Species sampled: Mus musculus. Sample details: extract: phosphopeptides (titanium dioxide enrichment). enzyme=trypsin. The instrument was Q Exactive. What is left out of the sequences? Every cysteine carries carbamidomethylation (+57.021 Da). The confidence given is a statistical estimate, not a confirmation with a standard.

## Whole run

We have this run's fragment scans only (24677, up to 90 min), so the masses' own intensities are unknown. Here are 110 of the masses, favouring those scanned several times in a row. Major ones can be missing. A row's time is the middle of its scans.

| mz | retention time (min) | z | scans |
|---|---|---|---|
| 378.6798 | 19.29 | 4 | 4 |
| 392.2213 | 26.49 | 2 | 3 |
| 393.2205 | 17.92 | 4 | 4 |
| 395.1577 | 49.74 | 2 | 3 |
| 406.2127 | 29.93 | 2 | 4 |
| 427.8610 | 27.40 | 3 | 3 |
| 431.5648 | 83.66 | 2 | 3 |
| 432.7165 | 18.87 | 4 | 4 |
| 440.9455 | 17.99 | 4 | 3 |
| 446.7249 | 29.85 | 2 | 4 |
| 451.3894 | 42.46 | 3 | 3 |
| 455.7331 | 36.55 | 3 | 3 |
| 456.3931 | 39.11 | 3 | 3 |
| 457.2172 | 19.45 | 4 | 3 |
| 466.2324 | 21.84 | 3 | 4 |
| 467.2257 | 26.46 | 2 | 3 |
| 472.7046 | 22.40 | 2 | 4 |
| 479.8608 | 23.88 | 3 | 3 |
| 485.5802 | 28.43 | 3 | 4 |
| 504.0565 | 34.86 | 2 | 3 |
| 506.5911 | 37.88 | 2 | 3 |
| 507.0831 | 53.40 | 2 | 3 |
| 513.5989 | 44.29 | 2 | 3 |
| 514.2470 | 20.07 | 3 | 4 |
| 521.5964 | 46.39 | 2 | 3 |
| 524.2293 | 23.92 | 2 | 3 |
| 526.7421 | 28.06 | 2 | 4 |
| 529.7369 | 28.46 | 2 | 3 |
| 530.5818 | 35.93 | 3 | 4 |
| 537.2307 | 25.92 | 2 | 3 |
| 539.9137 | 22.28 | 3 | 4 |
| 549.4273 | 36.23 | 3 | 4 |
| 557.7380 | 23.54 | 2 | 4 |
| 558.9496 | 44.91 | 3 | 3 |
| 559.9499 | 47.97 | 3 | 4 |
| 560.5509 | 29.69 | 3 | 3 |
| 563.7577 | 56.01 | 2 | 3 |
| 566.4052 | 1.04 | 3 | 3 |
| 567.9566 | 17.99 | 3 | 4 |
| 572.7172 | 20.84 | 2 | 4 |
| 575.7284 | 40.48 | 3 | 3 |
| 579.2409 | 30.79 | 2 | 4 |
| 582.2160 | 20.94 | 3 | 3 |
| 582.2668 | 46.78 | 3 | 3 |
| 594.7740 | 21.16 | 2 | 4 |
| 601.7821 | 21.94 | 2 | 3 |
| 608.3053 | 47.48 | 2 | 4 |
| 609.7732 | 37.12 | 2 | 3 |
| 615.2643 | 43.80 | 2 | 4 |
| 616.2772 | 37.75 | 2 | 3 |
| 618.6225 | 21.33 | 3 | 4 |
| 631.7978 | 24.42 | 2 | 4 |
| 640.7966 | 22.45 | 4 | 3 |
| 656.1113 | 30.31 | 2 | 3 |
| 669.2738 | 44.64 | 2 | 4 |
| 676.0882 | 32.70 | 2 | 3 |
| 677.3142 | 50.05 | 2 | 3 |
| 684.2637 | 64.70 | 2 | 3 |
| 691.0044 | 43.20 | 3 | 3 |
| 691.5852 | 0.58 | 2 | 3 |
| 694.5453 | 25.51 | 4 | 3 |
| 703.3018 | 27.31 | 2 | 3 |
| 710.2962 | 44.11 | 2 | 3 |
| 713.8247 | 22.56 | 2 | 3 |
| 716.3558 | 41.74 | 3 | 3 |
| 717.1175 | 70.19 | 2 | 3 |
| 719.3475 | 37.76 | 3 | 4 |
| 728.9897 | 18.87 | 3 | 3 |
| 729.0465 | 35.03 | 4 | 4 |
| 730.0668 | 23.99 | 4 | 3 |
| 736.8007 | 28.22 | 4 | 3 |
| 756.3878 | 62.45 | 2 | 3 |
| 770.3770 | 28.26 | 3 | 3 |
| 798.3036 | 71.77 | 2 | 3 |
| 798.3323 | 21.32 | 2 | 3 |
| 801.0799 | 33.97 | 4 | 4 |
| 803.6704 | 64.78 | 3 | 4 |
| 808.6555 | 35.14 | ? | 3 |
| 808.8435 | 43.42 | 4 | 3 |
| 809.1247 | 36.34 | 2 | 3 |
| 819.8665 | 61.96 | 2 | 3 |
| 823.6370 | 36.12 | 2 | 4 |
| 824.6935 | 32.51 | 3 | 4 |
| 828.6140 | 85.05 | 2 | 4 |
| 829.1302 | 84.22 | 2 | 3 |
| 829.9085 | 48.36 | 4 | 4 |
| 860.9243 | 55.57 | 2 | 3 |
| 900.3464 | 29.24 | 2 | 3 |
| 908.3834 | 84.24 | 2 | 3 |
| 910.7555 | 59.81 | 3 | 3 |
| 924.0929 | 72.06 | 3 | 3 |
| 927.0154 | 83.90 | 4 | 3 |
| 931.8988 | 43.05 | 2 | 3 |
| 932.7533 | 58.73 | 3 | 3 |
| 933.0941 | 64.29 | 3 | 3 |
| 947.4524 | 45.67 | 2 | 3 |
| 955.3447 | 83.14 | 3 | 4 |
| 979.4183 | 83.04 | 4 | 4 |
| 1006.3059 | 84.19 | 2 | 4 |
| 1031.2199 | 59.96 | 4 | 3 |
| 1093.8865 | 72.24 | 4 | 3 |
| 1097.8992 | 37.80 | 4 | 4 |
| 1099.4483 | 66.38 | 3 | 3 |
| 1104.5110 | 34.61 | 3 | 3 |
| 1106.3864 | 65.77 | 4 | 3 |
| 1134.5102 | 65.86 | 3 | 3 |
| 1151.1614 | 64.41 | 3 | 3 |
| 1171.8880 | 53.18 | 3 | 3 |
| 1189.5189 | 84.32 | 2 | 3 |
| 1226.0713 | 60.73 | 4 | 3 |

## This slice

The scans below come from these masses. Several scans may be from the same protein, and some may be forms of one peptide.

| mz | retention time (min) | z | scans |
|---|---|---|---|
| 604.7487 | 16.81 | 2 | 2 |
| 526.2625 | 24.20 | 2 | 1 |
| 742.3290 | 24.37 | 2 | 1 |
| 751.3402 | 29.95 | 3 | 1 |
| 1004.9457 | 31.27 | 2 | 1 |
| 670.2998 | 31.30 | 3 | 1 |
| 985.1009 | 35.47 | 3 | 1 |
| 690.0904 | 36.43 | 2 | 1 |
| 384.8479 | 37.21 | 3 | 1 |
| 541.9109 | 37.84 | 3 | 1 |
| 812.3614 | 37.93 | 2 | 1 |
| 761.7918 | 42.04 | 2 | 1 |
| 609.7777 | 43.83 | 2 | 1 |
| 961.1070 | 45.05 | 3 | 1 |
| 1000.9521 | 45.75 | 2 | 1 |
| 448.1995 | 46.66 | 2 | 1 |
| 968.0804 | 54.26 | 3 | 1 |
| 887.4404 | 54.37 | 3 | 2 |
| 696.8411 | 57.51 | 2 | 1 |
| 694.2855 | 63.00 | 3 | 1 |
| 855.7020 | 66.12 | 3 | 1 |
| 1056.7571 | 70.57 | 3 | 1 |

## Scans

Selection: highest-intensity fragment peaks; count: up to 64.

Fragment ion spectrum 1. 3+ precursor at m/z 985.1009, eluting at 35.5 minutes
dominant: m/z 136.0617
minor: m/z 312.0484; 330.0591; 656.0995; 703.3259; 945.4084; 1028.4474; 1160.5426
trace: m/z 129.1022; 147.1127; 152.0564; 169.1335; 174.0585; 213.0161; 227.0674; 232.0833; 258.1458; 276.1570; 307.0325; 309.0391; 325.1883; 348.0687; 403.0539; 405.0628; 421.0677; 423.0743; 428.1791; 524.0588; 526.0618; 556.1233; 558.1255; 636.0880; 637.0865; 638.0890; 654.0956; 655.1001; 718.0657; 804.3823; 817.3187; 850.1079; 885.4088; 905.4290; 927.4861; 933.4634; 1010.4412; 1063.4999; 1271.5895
Proposed peptide: (ac)-MEEGGRDKT(ph)PVQSQQPSATTPSGADEK [0.65]; else (ac)-MEEGGRDKTPVQS(ph)QQPSATTPSGADEK [0.20]
From: 26S proteasome non-ATPase regulatory subunit 2 (Psmd2, Q8VDM4)
Fragment assignments (best match): 129.1022 -> y1-H2O | 147.1127 -> y1 | 174.0585 -> b1 | 258.1458 -> y2-H2O | 276.1570 -> y2 | 703.3259 -> y7 | 804.3823 -> y8 | 817.3187 -> b7 | 905.4290 -> y9 | 945.4084 -> b8 | 1028.4474 -> b9-H3PO4 | 1063.4999 -> y11 | 1160.5426 -> y12 | 1271.5895 -> y13-NH3

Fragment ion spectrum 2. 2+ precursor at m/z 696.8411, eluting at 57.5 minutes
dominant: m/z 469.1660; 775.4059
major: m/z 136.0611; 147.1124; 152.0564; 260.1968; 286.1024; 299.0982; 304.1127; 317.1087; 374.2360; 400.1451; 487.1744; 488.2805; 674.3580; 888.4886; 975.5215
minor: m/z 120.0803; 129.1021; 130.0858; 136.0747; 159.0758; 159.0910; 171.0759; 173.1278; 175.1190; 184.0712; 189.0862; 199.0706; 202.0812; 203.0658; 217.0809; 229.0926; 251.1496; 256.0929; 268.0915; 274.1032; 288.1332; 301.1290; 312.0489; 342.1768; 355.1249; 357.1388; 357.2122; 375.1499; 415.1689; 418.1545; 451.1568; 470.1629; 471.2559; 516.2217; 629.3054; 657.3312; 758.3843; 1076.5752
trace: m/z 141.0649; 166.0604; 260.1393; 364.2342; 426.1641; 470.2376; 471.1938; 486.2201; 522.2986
Proposed peptide: (carb)-ASDTSITWNNLK [0.90]
From: Serotransferrin (Tf, Q921I1)
Fragment assignments: 129.1021 -> y1-H2O | 130.0858 -> y1-NH3 | 147.1124 -> y1 | 159.0910 -> imm(W) | 171.0759 -> internal TS-H2O | 184.0712 -> b2-H2O | 189.0862 -> internal TS | 199.0706 -> internal DT-H2O | 202.0812 -> b2 | 203.0658 -> internal SD | 217.0809 -> internal DT | 229.0926 -> internal NN | 260.1393 -> internal TW-CO | 260.1968 -> y2 | 286.1024 -> internal SDT-H2O | 288.1332 -> internal TW | 299.0982 -> b3-H2O | 301.1290 -> internal WN | 304.1127 -> internal SDT | 317.1087 -> b3 | 342.1768 -> internal NNL | 357.2122 -> y3-NH3 | 374.2360 -> y3 | 400.1451 -> b4-H2O | 415.1689 -> internal WNN | 418.1545 -> b4 | 471.2559 -> y4-NH3 | 487.1744 -> b5-H2O | 488.2805 -> y4 | 516.2217 -> internal TWNN | 657.3312 -> y5-NH3 | 674.3580 -> y5 | 758.3843 -> y6-NH3 | 775.4059 -> y6 | 888.4886 -> y7 | 975.5215 -> y8 | 1076.5752 -> y9

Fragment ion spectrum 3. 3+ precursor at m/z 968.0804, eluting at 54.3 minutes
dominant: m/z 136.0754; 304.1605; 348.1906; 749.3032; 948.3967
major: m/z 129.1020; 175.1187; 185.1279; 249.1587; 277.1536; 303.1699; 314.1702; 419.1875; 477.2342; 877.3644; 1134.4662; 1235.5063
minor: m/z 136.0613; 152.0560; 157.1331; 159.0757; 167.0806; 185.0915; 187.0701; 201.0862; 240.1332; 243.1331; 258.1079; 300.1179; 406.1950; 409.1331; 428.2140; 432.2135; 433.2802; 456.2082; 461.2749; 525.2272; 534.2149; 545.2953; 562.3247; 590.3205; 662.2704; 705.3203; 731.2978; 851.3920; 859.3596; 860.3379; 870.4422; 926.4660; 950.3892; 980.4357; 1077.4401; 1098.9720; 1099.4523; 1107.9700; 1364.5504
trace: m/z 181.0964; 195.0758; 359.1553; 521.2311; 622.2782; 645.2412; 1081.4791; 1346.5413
Proposed peptide: ALYLEPSDGVS(ph)PTQETGEAQSQDDER [0.85]; else ALYLEPS(ph)DGVSPTQETGEAQSQDDER [0.10]
From: Myotubularin-related protein 5 (Sbf1, Q6ZPE2)
Fragment assignments (best match): 136.0754 -> imm(Y) | 157.1331 -> a2 | 159.0757 -> internal TG | 167.0806 -> internal PS-H2O | 175.1187 -> y1 | 185.0915 -> internal PS | 185.1279 -> b2 | 187.0701 -> internal GE | 201.0862 -> internal EA | 243.1331 -> internal LE | 249.1587 -> internal LY-CO | 258.1079 -> internal QE | 277.1536 -> internal LY | 300.1179 -> internal PSD | 304.1605 -> y2 | 348.1906 -> b3 | 359.1553 -> internal TQE | 406.1950 -> internal YLE | 419.1875 -> y3 | 433.2802 -> a4 | 456.2082 -> internal PTQE | 461.2749 -> b4 | 534.2149 -> y4 | 562.3247 -> a5 | 590.3205 -> b5 | 645.2412 -> y5-NH3 | 662.2704 -> y5 | 731.2978 -> y6-H2O | 749.3032 -> y6 | 859.3596 -> y7-H2O | 860.3379 -> y7-NH3 | 877.3644 -> y7 | 948.3967 -> y8 | 1077.4401 -> y9 | 1107.9700 -> y21-H3PO4²⁺ | 1134.4662 -> y10 | 1235.5063 -> y11 | 1346.5413 -> y12-H2O | 1364.5504 -> y12

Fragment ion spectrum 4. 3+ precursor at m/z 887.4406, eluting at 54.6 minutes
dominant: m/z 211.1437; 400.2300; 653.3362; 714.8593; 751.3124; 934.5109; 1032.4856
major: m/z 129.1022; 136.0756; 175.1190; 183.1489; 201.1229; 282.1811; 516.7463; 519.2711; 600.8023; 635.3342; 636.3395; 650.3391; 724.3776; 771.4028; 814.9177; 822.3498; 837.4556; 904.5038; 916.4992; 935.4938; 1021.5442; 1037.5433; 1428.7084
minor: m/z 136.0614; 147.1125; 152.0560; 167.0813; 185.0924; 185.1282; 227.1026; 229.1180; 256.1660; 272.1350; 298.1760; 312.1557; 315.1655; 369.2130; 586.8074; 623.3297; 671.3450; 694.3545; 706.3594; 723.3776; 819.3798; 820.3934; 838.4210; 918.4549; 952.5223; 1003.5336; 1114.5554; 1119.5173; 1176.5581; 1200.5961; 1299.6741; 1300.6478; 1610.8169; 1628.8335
Proposed peptide: KADGPRPSLDYVELSPLAPSS(ph)PQR [0.90]; else KADGPRPSLDYVELSPLAPS(ph)SPQR [0.10]
From: TRIO and F-actin-binding protein (Triobp, Q99KW3)
Fragment assignments (best match): 136.0756 -> imm(Y) | 167.0813 -> internal PS-H2O | 175.1190 -> y1 | 183.1489 -> internal PL-CO | 185.0924 -> internal PS | 185.1282 -> internal LA | 201.1229 -> internal SL | 211.1437 -> internal PL | 229.1180 -> internal LD | 282.1811 -> internal PLA | 298.1760 -> internal PSL | 315.1655 -> b3 | 369.2130 -> internal SPLA | 400.2300 -> y3 | 516.7463 -> y9²⁺ | 519.2711 -> b10²⁺ | 600.8023 -> b11²⁺ | 650.3391 -> b12²⁺ | 653.3362 -> y6-H3PO4 | 714.8593 -> b13²⁺ | 724.3776 -> y7-H3PO4 | 751.3124 -> y6 | 771.4028 -> b14²⁺ | 814.9177 -> b15²⁺ | 822.3498 -> y7 | 837.4556 -> y8-H3PO4 | 904.5038 -> b9-H2O | 934.5109 -> y9-H3PO4 | 1021.5442 -> y10-H3PO4 | 1032.4856 -> y9 | 1037.5433 -> b10 | 1119.5173 -> y10 | 1200.5961 -> b11 | 1299.6741 -> b12 | 1428.7084 -> b13 | 1610.8169 -> b15-H2O | 1628.8335 -> b15

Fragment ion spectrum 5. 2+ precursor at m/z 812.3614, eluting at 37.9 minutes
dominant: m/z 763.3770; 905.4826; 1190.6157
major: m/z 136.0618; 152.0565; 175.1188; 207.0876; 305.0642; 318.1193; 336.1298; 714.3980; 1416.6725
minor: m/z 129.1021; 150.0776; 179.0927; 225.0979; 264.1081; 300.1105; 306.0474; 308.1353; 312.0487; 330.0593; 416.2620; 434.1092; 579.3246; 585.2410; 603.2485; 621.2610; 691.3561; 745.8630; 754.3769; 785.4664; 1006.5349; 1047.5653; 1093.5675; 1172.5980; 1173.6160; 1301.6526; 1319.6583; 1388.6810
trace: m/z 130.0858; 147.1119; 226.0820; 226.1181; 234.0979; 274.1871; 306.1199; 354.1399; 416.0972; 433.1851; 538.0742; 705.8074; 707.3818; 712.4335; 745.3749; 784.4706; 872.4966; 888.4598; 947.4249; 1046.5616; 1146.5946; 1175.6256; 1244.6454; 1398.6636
Proposed peptide: HS(ph)EPSTPTQYGALR [0.99]
From: Disks large-associated protein 2 (Dlgap2, Q8BJ42)
Fragment assignments: 175.1188 -> y1 | 207.0876 -> b2-H3PO4 | 305.0642 -> b2 | 336.1298 -> b3-H3PO4 | 416.0972 -> b3-H2O | 416.2620 -> y4 | 433.1851 -> b4-H3PO4 | 434.1092 -> b3 | 579.3246 -> y5 | 621.2610 -> b6-H3PO4 | 707.3818 -> y6 | 763.3770 -> precursor-H3PO4²⁺ | 888.4598 -> y8-NH3 | 905.4826 -> y8 | 947.4249 -> b9-H3PO4 | 1006.5349 -> y9 | 1093.5675 -> y10 | 1172.5980 -> y11-H2O | 1190.6157 -> y11 | 1301.6526 -> y12-H2O | 1319.6583 -> y12 | 1388.6810 -> y13-H3PO4

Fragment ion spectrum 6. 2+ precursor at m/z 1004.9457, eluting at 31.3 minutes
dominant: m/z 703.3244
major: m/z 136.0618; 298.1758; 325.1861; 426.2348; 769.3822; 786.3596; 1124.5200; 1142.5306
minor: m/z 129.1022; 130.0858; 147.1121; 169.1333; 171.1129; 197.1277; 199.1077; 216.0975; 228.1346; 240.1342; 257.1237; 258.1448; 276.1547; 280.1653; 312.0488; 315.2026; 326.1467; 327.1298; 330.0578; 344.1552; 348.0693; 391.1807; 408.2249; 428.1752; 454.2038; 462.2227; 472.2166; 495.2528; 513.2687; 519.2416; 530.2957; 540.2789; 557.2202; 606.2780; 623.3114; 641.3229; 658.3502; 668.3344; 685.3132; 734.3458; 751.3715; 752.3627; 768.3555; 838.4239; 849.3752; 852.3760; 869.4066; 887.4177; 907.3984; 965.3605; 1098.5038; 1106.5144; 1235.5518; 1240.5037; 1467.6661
Proposed peptide: TPVQSQQPSATT(ph)PSGADEK [0.95]
From: 26S proteasome non-ATPase regulatory subunit 2 (Psmd2, Q8VDM4)
Fragment assignments: 129.1022 -> y1-H2O | 130.0858 -> y1-NH3 | 147.1121 -> y1 | 169.1333 -> internal PV-CO | 171.1129 -> a2 | 197.1277 -> internal PV | 199.1077 -> b2 | 216.0975 -> internal QS | 228.1346 -> internal VQ | 257.1237 -> internal QQ | 258.1448 -> y2-H2O | 276.1547 -> y2 | 280.1653 -> b3-H2O | 298.1758 -> b3 | 325.1861 -> internal PVQ | 326.1467 -> internal QSQ-H2O | 344.1552 -> internal QSQ | 391.1807 -> y3 | 408.2249 -> b4-H2O | 426.2348 -> b4 | 428.1752 -> internal PSGAD | 462.2227 -> y4 | 472.2166 -> internal QSQQ | 495.2528 -> b5-H2O | 513.2687 -> b5 | 519.2416 -> y5 | 540.2789 -> internal PVQSQ | 557.2202 -> internal PSGADE | 606.2780 -> y6 | 623.3114 -> b6-H2O | 641.3229 -> b6 | 668.3344 -> internal PVQSQQ | 685.3132 -> y7-H2O | 703.3244 -> y7 | 751.3715 -> b7-H2O | 752.3627 -> b7-NH3 | 769.3822 -> b7 | 786.3596 -> y8-H3PO4 | 887.4177 -> y9-H3PO4 | 1142.5306 -> y12-H3PO4 | 1240.5037 -> y12

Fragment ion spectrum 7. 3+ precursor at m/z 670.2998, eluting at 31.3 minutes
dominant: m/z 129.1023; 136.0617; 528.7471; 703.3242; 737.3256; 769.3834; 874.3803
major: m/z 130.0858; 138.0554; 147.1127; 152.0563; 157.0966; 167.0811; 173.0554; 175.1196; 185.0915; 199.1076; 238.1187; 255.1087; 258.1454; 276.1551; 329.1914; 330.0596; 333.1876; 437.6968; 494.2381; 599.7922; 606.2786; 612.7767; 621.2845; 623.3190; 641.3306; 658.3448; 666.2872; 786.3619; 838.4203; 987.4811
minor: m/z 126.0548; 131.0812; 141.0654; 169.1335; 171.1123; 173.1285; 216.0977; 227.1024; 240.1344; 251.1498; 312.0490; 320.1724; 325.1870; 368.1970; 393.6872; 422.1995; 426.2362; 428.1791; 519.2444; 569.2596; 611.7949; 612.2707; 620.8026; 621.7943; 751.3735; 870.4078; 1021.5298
Same neutral mass as scan 6, at another charge and at about the same time. Recurring here: scan 6's b4, b6, b7, y1, y2, y5, y6 and y7.
Proposed peptide: TPVQSQQPSATT(ph)PSGADEK [0.95]
From: 26S proteasome non-ATPase regulatory subunit 2 (Psmd2, Q8VDM4)
Fragment assignments: 129.1023 -> y1-H2O | 130.0858 -> y1-NH3 | 147.1127 -> y1 | 171.1123 -> a2 | 199.1076 -> b2 | 216.0977 -> internal SGA | 258.1454 -> y2-H2O | 276.1551 -> y2 | 325.1870 -> internal PVQ | 393.6872 -> y8-H3PO4²⁺ | 426.2362 -> b4 | 428.1791 -> internal PSGAD | 519.2444 -> y5 | 606.2786 -> y6 | 623.3190 -> b6-H2O | 641.3306 -> b6 | 703.3242 -> y7 | 751.3735 -> b7-H2O | 769.3834 -> b7 | 786.3619 -> y8-H3PO4

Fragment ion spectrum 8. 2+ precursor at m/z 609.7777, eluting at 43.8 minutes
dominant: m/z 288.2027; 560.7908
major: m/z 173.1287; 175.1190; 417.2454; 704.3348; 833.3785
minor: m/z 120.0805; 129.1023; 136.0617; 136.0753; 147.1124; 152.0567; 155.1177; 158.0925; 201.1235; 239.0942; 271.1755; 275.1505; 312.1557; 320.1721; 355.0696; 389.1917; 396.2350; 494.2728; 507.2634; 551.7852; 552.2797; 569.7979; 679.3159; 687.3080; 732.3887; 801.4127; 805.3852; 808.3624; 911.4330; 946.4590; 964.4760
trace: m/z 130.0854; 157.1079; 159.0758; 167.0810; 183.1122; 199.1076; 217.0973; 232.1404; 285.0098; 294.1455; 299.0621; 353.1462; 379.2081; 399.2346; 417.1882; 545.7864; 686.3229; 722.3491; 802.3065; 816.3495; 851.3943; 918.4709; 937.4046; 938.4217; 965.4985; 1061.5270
Proposed peptide: RYS(ph)SLDELR [0.98]
From: Gag protein (gag, Q7TQ39)
Fragment assignments: 136.0753 -> imm(Y) | 157.1079 -> y1-H2O | 158.0925 -> y1-NH3 | 173.1287 -> internal SL-CO | 175.1190 -> y1 | 183.1122 -> internal SL-H2O | 201.1235 -> internal SL | 271.1755 -> y2-NH3 | 288.2027 -> y2 | 320.1721 -> b2 | 389.1917 -> b3-H3PO4 | 399.2346 -> y3-H2O | 417.1882 -> b7-H3PO4²⁺ | 417.2454 -> y3 | 560.7908 -> precursor-H3PO4²⁺ | 704.3348 -> b6-H3PO4 | 732.3887 -> y6 | 801.4127 -> y7-H3PO4 | 802.3065 -> b6 | 833.3785 -> b7-H3PO4 | 946.4590 -> b8-H3PO4 | 964.4760 -> y8-H3PO4

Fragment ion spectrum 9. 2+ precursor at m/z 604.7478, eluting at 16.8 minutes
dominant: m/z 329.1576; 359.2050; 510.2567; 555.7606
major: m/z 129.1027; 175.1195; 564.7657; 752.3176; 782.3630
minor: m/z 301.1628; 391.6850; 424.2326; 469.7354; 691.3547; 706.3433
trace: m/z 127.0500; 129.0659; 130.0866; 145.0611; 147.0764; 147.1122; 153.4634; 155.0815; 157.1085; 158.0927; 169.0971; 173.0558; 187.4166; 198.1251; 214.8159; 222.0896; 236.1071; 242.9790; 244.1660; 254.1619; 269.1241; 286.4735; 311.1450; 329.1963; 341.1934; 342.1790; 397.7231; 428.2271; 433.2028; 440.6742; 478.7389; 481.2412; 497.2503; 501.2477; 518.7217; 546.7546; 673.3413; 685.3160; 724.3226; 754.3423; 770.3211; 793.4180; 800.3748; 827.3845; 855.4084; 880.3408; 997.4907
Proposed peptide: GDRPPCS(ph)PSR [0.99]
From: Polypyrimidine tract-binding protein 3 (Ptbp3, Q8BHD7)
Fragment assignments: 145.0611 -> a2 | 157.1085 -> y1-H2O | 158.0927 -> y1-NH3 | 173.0558 -> b2 | 175.1195 -> y1 | 254.1619 -> internal RP | 301.1628 -> a3 | 311.1450 -> b3-H2O | 329.1576 -> b3 | 341.1934 -> y3-H2O | 342.1790 -> y3-NH3 | 359.2050 -> y3 | 391.6850 -> y7-H3PO4²⁺ | 428.2271 -> y4-H3PO4 | 440.6742 -> y7²⁺ | 469.7354 -> y8-H3PO4²⁺ | 518.7217 -> y8²⁺ | 555.7606 -> precursor-H3PO4²⁺ | 685.3160 -> y6-H3PO4 | 752.3176 -> b7-H3PO4 | 782.3630 -> y7-H3PO4 | 880.3408 -> y7

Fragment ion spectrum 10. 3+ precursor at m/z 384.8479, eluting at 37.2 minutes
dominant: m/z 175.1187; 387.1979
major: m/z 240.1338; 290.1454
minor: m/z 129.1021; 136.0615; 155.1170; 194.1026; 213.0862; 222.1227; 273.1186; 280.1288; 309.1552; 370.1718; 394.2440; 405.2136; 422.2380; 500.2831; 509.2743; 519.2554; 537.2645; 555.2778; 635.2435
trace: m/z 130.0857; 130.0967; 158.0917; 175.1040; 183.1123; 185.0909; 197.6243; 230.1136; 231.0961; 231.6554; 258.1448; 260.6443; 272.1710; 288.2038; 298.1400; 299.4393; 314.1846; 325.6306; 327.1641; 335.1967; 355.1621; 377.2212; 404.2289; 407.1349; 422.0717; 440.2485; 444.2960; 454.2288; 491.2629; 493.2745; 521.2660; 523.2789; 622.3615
Proposed peptide: EKS(ph)LDLPDR [0.99]
From: Disks large-associated protein 2 (Dlgap2, Q8BJ42)
Fragment assignments: 158.0917 -> y1-NH3 | 175.1187 -> y1 | 185.0909 -> internal PD-CO | 194.1026 -> y3²⁺ | 213.0862 -> internal PD | 240.1338 -> b2-H2O | 258.1448 -> b2 | 273.1186 -> y2-NH3 | 290.1454 -> y2 | 327.1641 -> b3-H3PO4 | 370.1718 -> y3-NH3 | 387.1979 -> y3 | 407.1349 -> b3-H2O | 440.2485 -> b4-H3PO4 | 500.2831 -> y4 | 555.2778 -> b5-H3PO4 | 635.2435 -> b5-H2O

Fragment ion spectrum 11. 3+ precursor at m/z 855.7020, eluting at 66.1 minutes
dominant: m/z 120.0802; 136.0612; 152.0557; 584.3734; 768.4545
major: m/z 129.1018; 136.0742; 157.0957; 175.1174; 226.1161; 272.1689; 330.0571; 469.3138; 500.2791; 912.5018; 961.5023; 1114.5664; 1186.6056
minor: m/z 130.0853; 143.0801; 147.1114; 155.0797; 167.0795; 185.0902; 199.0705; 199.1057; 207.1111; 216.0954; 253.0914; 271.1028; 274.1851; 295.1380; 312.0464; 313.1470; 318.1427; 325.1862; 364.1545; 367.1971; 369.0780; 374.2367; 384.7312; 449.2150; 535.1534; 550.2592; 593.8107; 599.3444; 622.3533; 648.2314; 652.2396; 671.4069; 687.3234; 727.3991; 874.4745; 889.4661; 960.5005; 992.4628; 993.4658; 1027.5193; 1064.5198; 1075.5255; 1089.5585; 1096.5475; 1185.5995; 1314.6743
Proposed peptide: NSS(ph)PS(ph)ISPNTSFASDGSPSPLGGIK at M+1 [0.30]; else NSS(ph)PSIS(ph)PNTSFASDGSPSPLGGIK at M+1 [0.25]; else NSS(ph)PSISPNTS(ph)FASDGSPSPLGGIK at M+1 [0.10]; else NS(ph)SPS(ph)ISPNTSFASDGSPSPLGGIK at M+1 [0.05]
From: 5'-3' exoribonuclease 2 (Xrn2, Q9DBR1), if the peptide is right
Fragment assignments (best match): 120.0802 -> imm(F) | 129.1018 -> y1-H2O | 130.0853 -> y1-NH3 | 147.1114 -> y1 | 271.1028 -> b3-H3PO4 | 295.1380 -> internal PNT-H2O | 313.1470 -> internal PNT | 325.1862 -> internal PLGG | 369.0780 -> b3 | 374.2367 -> y4 | 384.7312 -> y8²⁺ | 535.1534 -> b5-H3PO4 | 584.3734 -> y6 | 648.2314 -> b6-H3PO4 | 671.4069 -> y7 | 768.4545 -> y8 | 912.5018 -> y10 | 1096.5475 -> y12-H2O | 1114.5664 -> y12 | 1185.5995 -> y13 | 1186.6056 -> y13 M+1

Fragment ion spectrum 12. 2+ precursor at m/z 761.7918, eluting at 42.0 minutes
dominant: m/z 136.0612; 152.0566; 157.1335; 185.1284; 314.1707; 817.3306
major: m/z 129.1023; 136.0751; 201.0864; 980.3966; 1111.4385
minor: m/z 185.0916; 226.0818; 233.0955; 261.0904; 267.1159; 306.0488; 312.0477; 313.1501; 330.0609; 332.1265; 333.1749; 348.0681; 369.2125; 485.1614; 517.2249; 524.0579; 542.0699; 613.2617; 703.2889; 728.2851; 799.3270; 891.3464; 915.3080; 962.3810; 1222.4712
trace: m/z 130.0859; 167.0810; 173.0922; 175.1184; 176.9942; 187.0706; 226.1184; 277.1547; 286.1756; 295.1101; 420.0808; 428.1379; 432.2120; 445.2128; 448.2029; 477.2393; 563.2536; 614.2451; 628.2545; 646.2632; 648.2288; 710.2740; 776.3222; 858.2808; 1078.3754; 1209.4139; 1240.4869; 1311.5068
Proposed peptide: LAEMYGGGES(ph)DKDA [0.99]
From: Cadherin-10 (Cdh10, P70408)
Fragment assignments: 136.0751 -> imm(Y) | 157.1335 -> a2 | 173.0922 -> internal AE-CO | 185.1284 -> b2 | 187.0706 -> y2-H2O | 201.0864 -> internal AE | 233.0955 -> internal EM-CO | 261.0904 -> internal EM | 267.1159 -> internal MY-CO | 286.1756 -> a3 | 295.1101 -> internal MY | 314.1707 -> b3 | 332.1265 -> internal AEM | 333.1749 -> y3 | 445.2128 -> b4 | 448.2029 -> y4 | 517.2249 -> y5-H3PO4 | 646.2632 -> y6-H3PO4 | 703.2889 -> y7-H3PO4 | 817.3306 -> y9-H3PO4 | 858.2808 -> y8 | 915.3080 -> y9 | 980.3966 -> y10-H3PO4 | 1078.3754 -> y10 | 1111.4385 -> y11-H3PO4 | 1209.4139 -> y11 | 1240.4869 -> y12-H3PO4 | 1311.5068 -> y13-H3PO4

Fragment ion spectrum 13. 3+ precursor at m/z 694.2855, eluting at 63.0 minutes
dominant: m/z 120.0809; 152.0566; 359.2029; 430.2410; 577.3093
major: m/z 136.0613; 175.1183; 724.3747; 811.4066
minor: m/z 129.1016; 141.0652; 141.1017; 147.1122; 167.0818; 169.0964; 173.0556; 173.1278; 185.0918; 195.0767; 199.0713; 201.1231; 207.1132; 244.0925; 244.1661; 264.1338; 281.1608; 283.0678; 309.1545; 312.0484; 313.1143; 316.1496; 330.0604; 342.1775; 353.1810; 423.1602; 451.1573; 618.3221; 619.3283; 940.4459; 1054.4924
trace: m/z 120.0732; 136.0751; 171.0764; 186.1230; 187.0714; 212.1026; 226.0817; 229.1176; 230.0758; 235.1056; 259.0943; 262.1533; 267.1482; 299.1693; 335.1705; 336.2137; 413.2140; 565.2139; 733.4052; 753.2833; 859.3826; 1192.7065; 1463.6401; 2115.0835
Proposed peptide: TT(ph)PAPS(ph)PGSANESFFAPSR [0.60]; else TT(ph)PAPSPGS(ph)ANESFFAPSR [0.20]; else T(ph)TPAPS(ph)PGSANESFFAPSR [0.15]
From: Mid1-interacting protein 1 (Mid1ip1, Q9CQ20)
Fragment assignments (best match): 120.0809 -> imm(F) | 141.1017 -> internal PA-CO | 169.0964 -> internal PA | 175.1183 -> y1 | 185.0918 -> b2-H3PO4 | 207.1132 -> y4-NH3²⁺ | 226.0817 -> internal NE-H2O | 235.1056 -> internal SF | 244.0925 -> internal NE | 262.1533 -> y2 | 283.0678 -> b2 | 342.1775 -> y3-NH3 | 353.1810 -> b4-H3PO4 | 359.2029 -> y3 | 413.2140 -> y4-NH3 | 423.1602 -> a4 | 430.2410 -> y4 | 451.1573 -> b4 | 577.3093 -> y5 | 724.3747 -> y6 | 811.4066 -> y7 | 940.4459 -> y8 | 1054.4924 -> y9

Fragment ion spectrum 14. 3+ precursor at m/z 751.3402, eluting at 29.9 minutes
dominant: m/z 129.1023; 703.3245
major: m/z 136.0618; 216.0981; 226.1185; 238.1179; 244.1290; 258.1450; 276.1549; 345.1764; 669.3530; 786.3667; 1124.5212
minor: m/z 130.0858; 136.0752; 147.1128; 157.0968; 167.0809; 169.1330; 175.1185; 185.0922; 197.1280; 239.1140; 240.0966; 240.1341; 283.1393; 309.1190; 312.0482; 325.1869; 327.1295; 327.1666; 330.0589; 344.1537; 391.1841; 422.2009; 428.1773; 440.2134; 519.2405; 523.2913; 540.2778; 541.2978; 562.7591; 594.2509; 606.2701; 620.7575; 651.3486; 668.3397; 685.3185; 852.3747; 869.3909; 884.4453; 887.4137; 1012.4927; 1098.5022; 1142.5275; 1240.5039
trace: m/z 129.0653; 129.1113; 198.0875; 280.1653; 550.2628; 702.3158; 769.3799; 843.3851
Relative to scan 7, the neutral mass is about 243.12 Da heavier. Recurring here: that scan's y1, y2, y5, y6 and y7. Shifted by that mass: scan 7's b4 to 669.3530 (b6 here), b6 to 884.4453 (b8 here).
Proposed peptide: DKTPVQSQQPSATT(ph)PSGADEK [0.85]; else DKTPVQSQQPSAT(ph)TPSGADEK [0.10]
From: 26S proteasome non-ATPase regulatory subunit 2 (Psmd2, Q8VDM4)
Fragment assignments (best match): 129.0653 -> internal GA | 129.1023 -> y1-H2O | 130.0858 -> y1-NH3 | 147.1128 -> y1 | 157.0968 -> internal PS-CO | 167.0809 -> internal PS-H2O | 169.1330 -> internal PV-CO | 185.0922 -> internal PS | 197.1280 -> internal PV | 198.0875 -> internal QS-H2O | 216.0981 -> internal QS | 226.1185 -> b2-H2O | 244.1290 -> b2 | 258.1450 -> y2-H2O | 276.1549 -> y2 | 325.1869 -> internal PVQ | 327.1666 -> b3-H2O | 344.1537 -> internal QSQ | 345.1764 -> b3 | 391.1841 -> y3 | 428.1773 -> internal PSGAD | 519.2405 -> y5 | 523.2913 -> b5-H2O | 540.2778 -> internal PVQSQ | 541.2978 -> b5 | 606.2701 -> y6 | 620.7575 -> y12²⁺ | 651.3486 -> b6-H2O | 668.3397 -> internal PVQSQQ | 669.3530 -> b6 | 685.3185 -> y7-H2O | 703.3245 -> y7 | 786.3667 -> y8-H3PO4 | 884.4453 -> b8 | 887.4137 -> y9-H3PO4 | 1142.5275 -> y12-H3PO4 | 1240.5039 -> y12

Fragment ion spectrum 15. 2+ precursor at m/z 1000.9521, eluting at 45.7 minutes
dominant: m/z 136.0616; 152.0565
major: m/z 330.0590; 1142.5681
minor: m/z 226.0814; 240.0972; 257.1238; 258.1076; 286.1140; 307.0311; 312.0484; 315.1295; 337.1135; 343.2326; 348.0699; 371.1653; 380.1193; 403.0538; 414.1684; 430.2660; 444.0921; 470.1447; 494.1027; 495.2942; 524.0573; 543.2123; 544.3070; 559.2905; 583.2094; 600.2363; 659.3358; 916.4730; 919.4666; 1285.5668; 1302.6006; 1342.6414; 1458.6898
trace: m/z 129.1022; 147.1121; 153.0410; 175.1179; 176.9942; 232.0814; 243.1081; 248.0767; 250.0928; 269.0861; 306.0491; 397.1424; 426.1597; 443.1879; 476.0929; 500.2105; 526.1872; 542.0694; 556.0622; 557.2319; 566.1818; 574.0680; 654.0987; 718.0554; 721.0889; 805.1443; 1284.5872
Proposed peptide: (carb)-NQQEGVCPEGSIDNSPVK [0.55]
From: Serotransferrin (Tf, Q921I1), if the peptide is right
Fragment assignments: 129.1022 -> y1-H2O | 147.1121 -> y1 | 269.0861 -> b2-NH3 | 286.1140 -> b2 | 315.1295 -> internal QEG | 343.2326 -> y3 | 397.1424 -> b3-NH3 | 414.1684 -> b3 | 430.2660 -> y4 | 443.1879 -> internal QQEG | 526.1872 -> b4-NH3 | 543.2123 -> b4 | 544.3070 -> y5 | 583.2094 -> b5-NH3 | 600.2363 -> b5 | 659.3358 -> y6 | 916.4730 -> y9 | 1142.5681 -> y11 | 1284.5872 -> y12-H2O | 1285.5668 -> y12-NH3 | 1302.6006 -> y12 | 1458.6898 -> y14

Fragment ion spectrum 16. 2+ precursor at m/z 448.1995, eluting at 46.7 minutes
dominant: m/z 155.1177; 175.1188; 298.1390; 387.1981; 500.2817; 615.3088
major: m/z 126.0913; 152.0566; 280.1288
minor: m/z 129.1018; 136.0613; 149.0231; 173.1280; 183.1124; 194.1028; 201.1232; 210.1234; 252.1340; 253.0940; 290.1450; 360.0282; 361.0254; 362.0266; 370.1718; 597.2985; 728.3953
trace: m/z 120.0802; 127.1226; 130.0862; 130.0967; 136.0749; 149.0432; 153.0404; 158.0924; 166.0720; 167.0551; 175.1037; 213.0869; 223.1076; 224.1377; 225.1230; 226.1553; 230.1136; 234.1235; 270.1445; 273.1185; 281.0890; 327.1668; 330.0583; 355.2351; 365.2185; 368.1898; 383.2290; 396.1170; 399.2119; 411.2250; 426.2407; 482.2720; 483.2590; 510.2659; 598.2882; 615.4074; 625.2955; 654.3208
Relative to scan 10, this peptide measures about 257.14 Da lighter. Shared peaks include that scan's y1, y2, y3 and y4.
Proposed peptide: S(ph)LDLPDR [0.99]
From: Disks large-associated protein 2 (Dlgap2, Q8BJ42)
Fragment assignments: 158.0924 -> y1-NH3 | 175.1188 -> y1 | 183.1124 -> b2-H3PO4 | 213.0869 -> internal PD | 253.0940 -> a2 | 273.1185 -> y2-NH3 | 281.0890 -> b2 | 290.1450 -> y2 | 298.1390 -> b3-H3PO4 | 370.1718 -> y3-NH3 | 387.1981 -> y3 | 396.1170 -> b3 | 399.2119 -> precursor-H3PO4²⁺ | 411.2250 -> b4-H3PO4 | 482.2720 -> y4-H2O | 483.2590 -> y4-NH3 | 500.2817 -> y4 | 597.2985 -> y5-H2O | 598.2882 -> y5-NH3 | 615.3088 -> y5 | 728.3953 -> y6

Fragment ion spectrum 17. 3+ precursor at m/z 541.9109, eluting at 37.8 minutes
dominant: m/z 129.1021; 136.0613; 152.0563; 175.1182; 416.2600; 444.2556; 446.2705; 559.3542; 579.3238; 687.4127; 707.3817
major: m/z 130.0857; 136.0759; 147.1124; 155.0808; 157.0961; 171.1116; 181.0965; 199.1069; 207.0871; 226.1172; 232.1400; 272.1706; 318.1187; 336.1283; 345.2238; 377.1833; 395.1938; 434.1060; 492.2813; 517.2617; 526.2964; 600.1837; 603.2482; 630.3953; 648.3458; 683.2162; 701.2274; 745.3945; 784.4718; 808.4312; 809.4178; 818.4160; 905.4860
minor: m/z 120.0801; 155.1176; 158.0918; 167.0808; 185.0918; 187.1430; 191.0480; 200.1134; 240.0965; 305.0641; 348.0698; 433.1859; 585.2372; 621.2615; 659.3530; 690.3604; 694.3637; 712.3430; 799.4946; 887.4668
The same neutral mass as scan 5, in a different charge state and at about the same time. Recurring here: scan 5's b2, b3, y1, y4, y5, y6 and y8.
Proposed peptide: HS(ph)EPSTPTQYGALR [0.98]
From: Disks large-associated protein 2 (Dlgap2, Q8BJ42)
Fragment assignments: 136.0759 -> imm(Y) | 158.0918 -> y1-NH3 | 175.1182 -> y1 | 207.0871 -> b2-H3PO4 | 305.0641 -> b2 | 336.1283 -> b3-H3PO4 | 416.2600 -> y4 | 433.1859 -> b4-H3PO4 | 434.1060 -> b3 | 579.3238 -> y5 | 600.1837 -> b5-H2O | 621.2615 -> b6-H3PO4 | 690.3604 -> y6-NH3 | 701.2274 -> b6-H2O | 707.3817 -> y6 | 808.4312 -> y7 | 887.4668 -> y8-H2O | 905.4860 -> y8

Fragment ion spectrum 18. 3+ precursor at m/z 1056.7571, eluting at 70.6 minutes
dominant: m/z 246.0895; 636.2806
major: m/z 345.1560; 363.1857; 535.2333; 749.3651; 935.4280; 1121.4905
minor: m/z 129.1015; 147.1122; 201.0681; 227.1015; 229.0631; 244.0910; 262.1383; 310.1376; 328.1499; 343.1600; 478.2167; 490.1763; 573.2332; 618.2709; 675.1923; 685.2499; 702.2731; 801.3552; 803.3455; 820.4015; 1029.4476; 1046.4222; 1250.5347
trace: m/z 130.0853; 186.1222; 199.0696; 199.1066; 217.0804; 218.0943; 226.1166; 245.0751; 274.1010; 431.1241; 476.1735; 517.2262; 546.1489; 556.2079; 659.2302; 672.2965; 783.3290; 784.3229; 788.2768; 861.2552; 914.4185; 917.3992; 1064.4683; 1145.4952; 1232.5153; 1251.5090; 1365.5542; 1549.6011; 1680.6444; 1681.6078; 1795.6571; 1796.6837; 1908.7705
Proposed peptide: none found

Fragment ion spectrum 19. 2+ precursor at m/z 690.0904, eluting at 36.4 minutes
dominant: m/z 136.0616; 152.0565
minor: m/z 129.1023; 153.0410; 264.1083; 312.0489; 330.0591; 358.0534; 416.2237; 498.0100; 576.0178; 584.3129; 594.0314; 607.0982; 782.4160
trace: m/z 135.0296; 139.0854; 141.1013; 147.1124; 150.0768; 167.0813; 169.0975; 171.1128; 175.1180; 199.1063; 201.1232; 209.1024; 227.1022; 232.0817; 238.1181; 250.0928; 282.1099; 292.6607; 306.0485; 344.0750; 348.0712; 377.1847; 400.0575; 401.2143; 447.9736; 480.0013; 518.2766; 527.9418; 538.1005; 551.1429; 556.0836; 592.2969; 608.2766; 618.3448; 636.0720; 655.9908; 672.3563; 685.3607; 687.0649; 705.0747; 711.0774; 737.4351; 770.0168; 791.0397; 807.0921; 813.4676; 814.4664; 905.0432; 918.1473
Proposed peptide: unassigned

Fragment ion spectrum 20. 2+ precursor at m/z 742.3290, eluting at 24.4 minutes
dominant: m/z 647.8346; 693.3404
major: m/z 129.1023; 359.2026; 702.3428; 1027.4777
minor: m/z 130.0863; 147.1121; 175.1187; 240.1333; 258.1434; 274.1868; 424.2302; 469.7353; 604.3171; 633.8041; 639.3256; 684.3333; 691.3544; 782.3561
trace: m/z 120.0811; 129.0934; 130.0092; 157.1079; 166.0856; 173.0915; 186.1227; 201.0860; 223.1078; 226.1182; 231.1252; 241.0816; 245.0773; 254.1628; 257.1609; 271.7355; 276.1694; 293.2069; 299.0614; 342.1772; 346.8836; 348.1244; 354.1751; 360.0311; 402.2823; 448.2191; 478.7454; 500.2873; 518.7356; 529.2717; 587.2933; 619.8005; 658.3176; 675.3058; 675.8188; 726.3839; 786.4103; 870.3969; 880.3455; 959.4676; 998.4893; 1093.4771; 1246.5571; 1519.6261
Relative to scan 9, this peptide measures about 275.16 Da heavier. Shared peaks include that scan's y1, y3 and y7. Moved by the same mass: that scan's b2 to 448.2191 (b4 here), b3 to 604.3171 (b5 here).
Proposed peptide: FKGDRPPCS(ph)PSR [0.99]
From: Polypyrimidine tract-binding protein 3 (Ptbp3, Q8BHD7)
Fragment assignments: 120.0811 -> imm(F) | 157.1079 -> y1-H2O | 175.1187 -> y1 | 186.1227 -> internal KG | 254.1628 -> internal RP | 276.1694 -> b2 | 342.1772 -> y3-NH3 | 359.2026 -> y3 | 448.2191 -> b4 | 469.7353 -> y8-H3PO4²⁺ | 587.2933 -> b5-NH3 | 604.3171 -> b5 | 619.8005 -> y11-H3PO4²⁺ | 693.3404 -> precursor-H3PO4²⁺ | 782.3561 -> y7-H3PO4 | 880.3455 -> y7 | 1027.4777 -> b9-H3PO4

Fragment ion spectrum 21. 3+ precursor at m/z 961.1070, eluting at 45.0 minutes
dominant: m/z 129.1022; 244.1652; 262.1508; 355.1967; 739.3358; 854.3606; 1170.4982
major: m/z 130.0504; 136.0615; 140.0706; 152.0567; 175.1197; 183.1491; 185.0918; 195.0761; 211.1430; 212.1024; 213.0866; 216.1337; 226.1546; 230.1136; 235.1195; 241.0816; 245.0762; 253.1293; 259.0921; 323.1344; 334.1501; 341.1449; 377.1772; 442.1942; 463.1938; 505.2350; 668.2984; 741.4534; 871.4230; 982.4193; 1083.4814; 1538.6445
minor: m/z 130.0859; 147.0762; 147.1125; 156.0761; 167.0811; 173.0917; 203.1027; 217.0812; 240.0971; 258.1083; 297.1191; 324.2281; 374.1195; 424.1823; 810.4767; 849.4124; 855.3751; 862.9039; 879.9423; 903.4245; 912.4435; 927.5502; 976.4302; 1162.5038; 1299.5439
Proposed peptide: TTSKPLISVTAQS(ph)STESTQDAYQDSR [0.40]; else TTSKPLISVT(ph)AQSSTESTQDAYQDSR [0.30]; else TTSKPLISVTAQSS(ph)TESTQDAYQDSR [0.15]; else TTSKPLIS(ph)VTAQSSTESTQDAYQDSR [0.10]
From: Disks large-associated protein 2 (Dlgap2, Q8BJ42)
Fragment assignments (best match): 175.1197 -> y1 | 185.0918 -> b2-H2O | 203.1027 -> b2 | 262.1508 -> y2 | 324.2281 -> internal PLI | 377.1772 -> y3 | 505.2350 -> y4 | 668.2984 -> y5 | 739.3358 -> y6 | 741.4534 -> b7 | 810.4767 -> b8-H2O | 854.3606 -> y7 | 927.5502 -> b9 | 982.4193 -> y8 | 1170.4982 -> y10 | 1299.5439 -> y11

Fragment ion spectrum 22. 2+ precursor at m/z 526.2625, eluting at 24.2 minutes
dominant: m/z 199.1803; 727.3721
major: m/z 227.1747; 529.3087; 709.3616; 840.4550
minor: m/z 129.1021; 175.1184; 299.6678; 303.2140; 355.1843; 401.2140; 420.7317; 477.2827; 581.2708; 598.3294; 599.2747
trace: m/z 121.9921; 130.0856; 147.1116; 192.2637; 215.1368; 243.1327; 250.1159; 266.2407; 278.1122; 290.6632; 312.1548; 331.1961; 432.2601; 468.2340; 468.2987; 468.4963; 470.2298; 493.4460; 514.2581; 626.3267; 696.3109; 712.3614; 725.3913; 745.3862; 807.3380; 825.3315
Proposed peptide: IIES(ph)PERK [0.99]
From: Disks large-associated protein 2 (Dlgap2, Q8BJ42)
Fragment assignments: 129.1021 -> y1-H2O | 130.0856 -> y1-NH3 | 147.1116 -> y1 | 199.1803 -> a2 | 215.1368 -> internal IE-CO | 227.1747 -> b2 | 243.1327 -> internal IE | 299.6678 -> y5-H3PO4²⁺ | 303.2140 -> y2 | 420.7317 -> y7-H3PO4²⁺ | 432.2601 -> y3 | 477.2827 -> precursor-H3PO4²⁺ | 529.3087 -> y4 | 598.3294 -> y5-H3PO4 | 696.3109 -> y5 | 727.3721 -> y6-H3PO4 | 807.3380 -> y6-H2O | 840.4550 -> y7-H3PO4

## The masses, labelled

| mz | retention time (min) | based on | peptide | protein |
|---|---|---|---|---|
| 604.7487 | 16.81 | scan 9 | GDRPPCS(ph)PSR | Ptbp3 |
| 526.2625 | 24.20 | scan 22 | IIES(ph)PERK | Dlgap2 |
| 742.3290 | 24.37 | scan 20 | FKGDRPPCS(ph)PSR | Ptbp3 |
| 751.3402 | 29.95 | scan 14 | DKTPVQSQQPSATT(ph)PSGADEK (site uncertain) | Psmd2 |
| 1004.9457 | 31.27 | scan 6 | TPVQSQQPSATT(ph)PSGADEK | Psmd2 |
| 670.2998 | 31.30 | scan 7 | TPVQSQQPSATT(ph)PSGADEK | Psmd2 |
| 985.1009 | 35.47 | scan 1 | (ac)-MEEGGRDKT(ph)PVQSQQPSATTPSGADEK (site uncertain) | Psmd2 |
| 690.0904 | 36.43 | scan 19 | unknown | - |
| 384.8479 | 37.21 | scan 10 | EKS(ph)LDLPDR | Dlgap2 |
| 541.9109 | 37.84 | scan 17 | HS(ph)EPSTPTQYGALR | Dlgap2 |
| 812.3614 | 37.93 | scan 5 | HS(ph)EPSTPTQYGALR | Dlgap2 |
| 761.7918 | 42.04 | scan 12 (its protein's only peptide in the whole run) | LAEMYGGGES(ph)DKDA | Cdh10 (rests on one peptide) |
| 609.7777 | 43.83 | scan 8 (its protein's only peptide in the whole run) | RYS(ph)SLDELR | gag (rests on one peptide) |
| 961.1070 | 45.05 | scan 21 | TTSKPLISVTAQS(ph)STESTQDAYQDSR (site uncertain) | Dlgap2 |
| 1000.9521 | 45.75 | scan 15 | (carb)-NQQEGVCPEGSIDNSPVK (uncertain) | Tf, if the peptide is right |
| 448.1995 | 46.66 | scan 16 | S(ph)LDLPDR | Dlgap2 |
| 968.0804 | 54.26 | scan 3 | ALYLEPSDGVS(ph)PTQETGEAQSQDDER (site uncertain) | Sbf1 |
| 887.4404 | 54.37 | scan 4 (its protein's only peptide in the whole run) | KADGPRPSLDYVELSPLAPSS(ph)PQR (site uncertain) | Triobp (rests on one peptide) |
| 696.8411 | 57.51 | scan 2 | (carb)-ASDTSITWNNLK | Tf |
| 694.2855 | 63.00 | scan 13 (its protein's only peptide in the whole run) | TT(ph)PAPS(ph)PGSANESFFAPSR (site uncertain) | Mid1ip1 (rests on one peptide) |
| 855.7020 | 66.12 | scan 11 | NSS(ph)PS(ph)ISPNTSFASDGSPSPLGGIK at M+1 (only a guess) | Xrn2, if the peptide is right |
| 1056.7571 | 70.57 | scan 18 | unknown | - |

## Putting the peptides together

- Scans 1, 6, 7 and 14: 3 peptides of 26S proteasome non-ATPase regulatory subunit 2 (Psmd2, Q8VDM4). These scans cover residues 1-27 of its 908 residues.
- Scans 5, 10, 16, 17, 21 and 22: 5 peptides of Disks large-associated protein 2 (Dlgap2, Q8BJ42). These scans cover residues 624-649, 810-823, 980-987 and 1010-1018 of its 1059 residues.
- Scans 9 and 20: 2 peptides of Polypyrimidine tract-binding protein 3 (Ptbp3, Q8BHD7). These scans cover residues 19-30 of its 523 residues.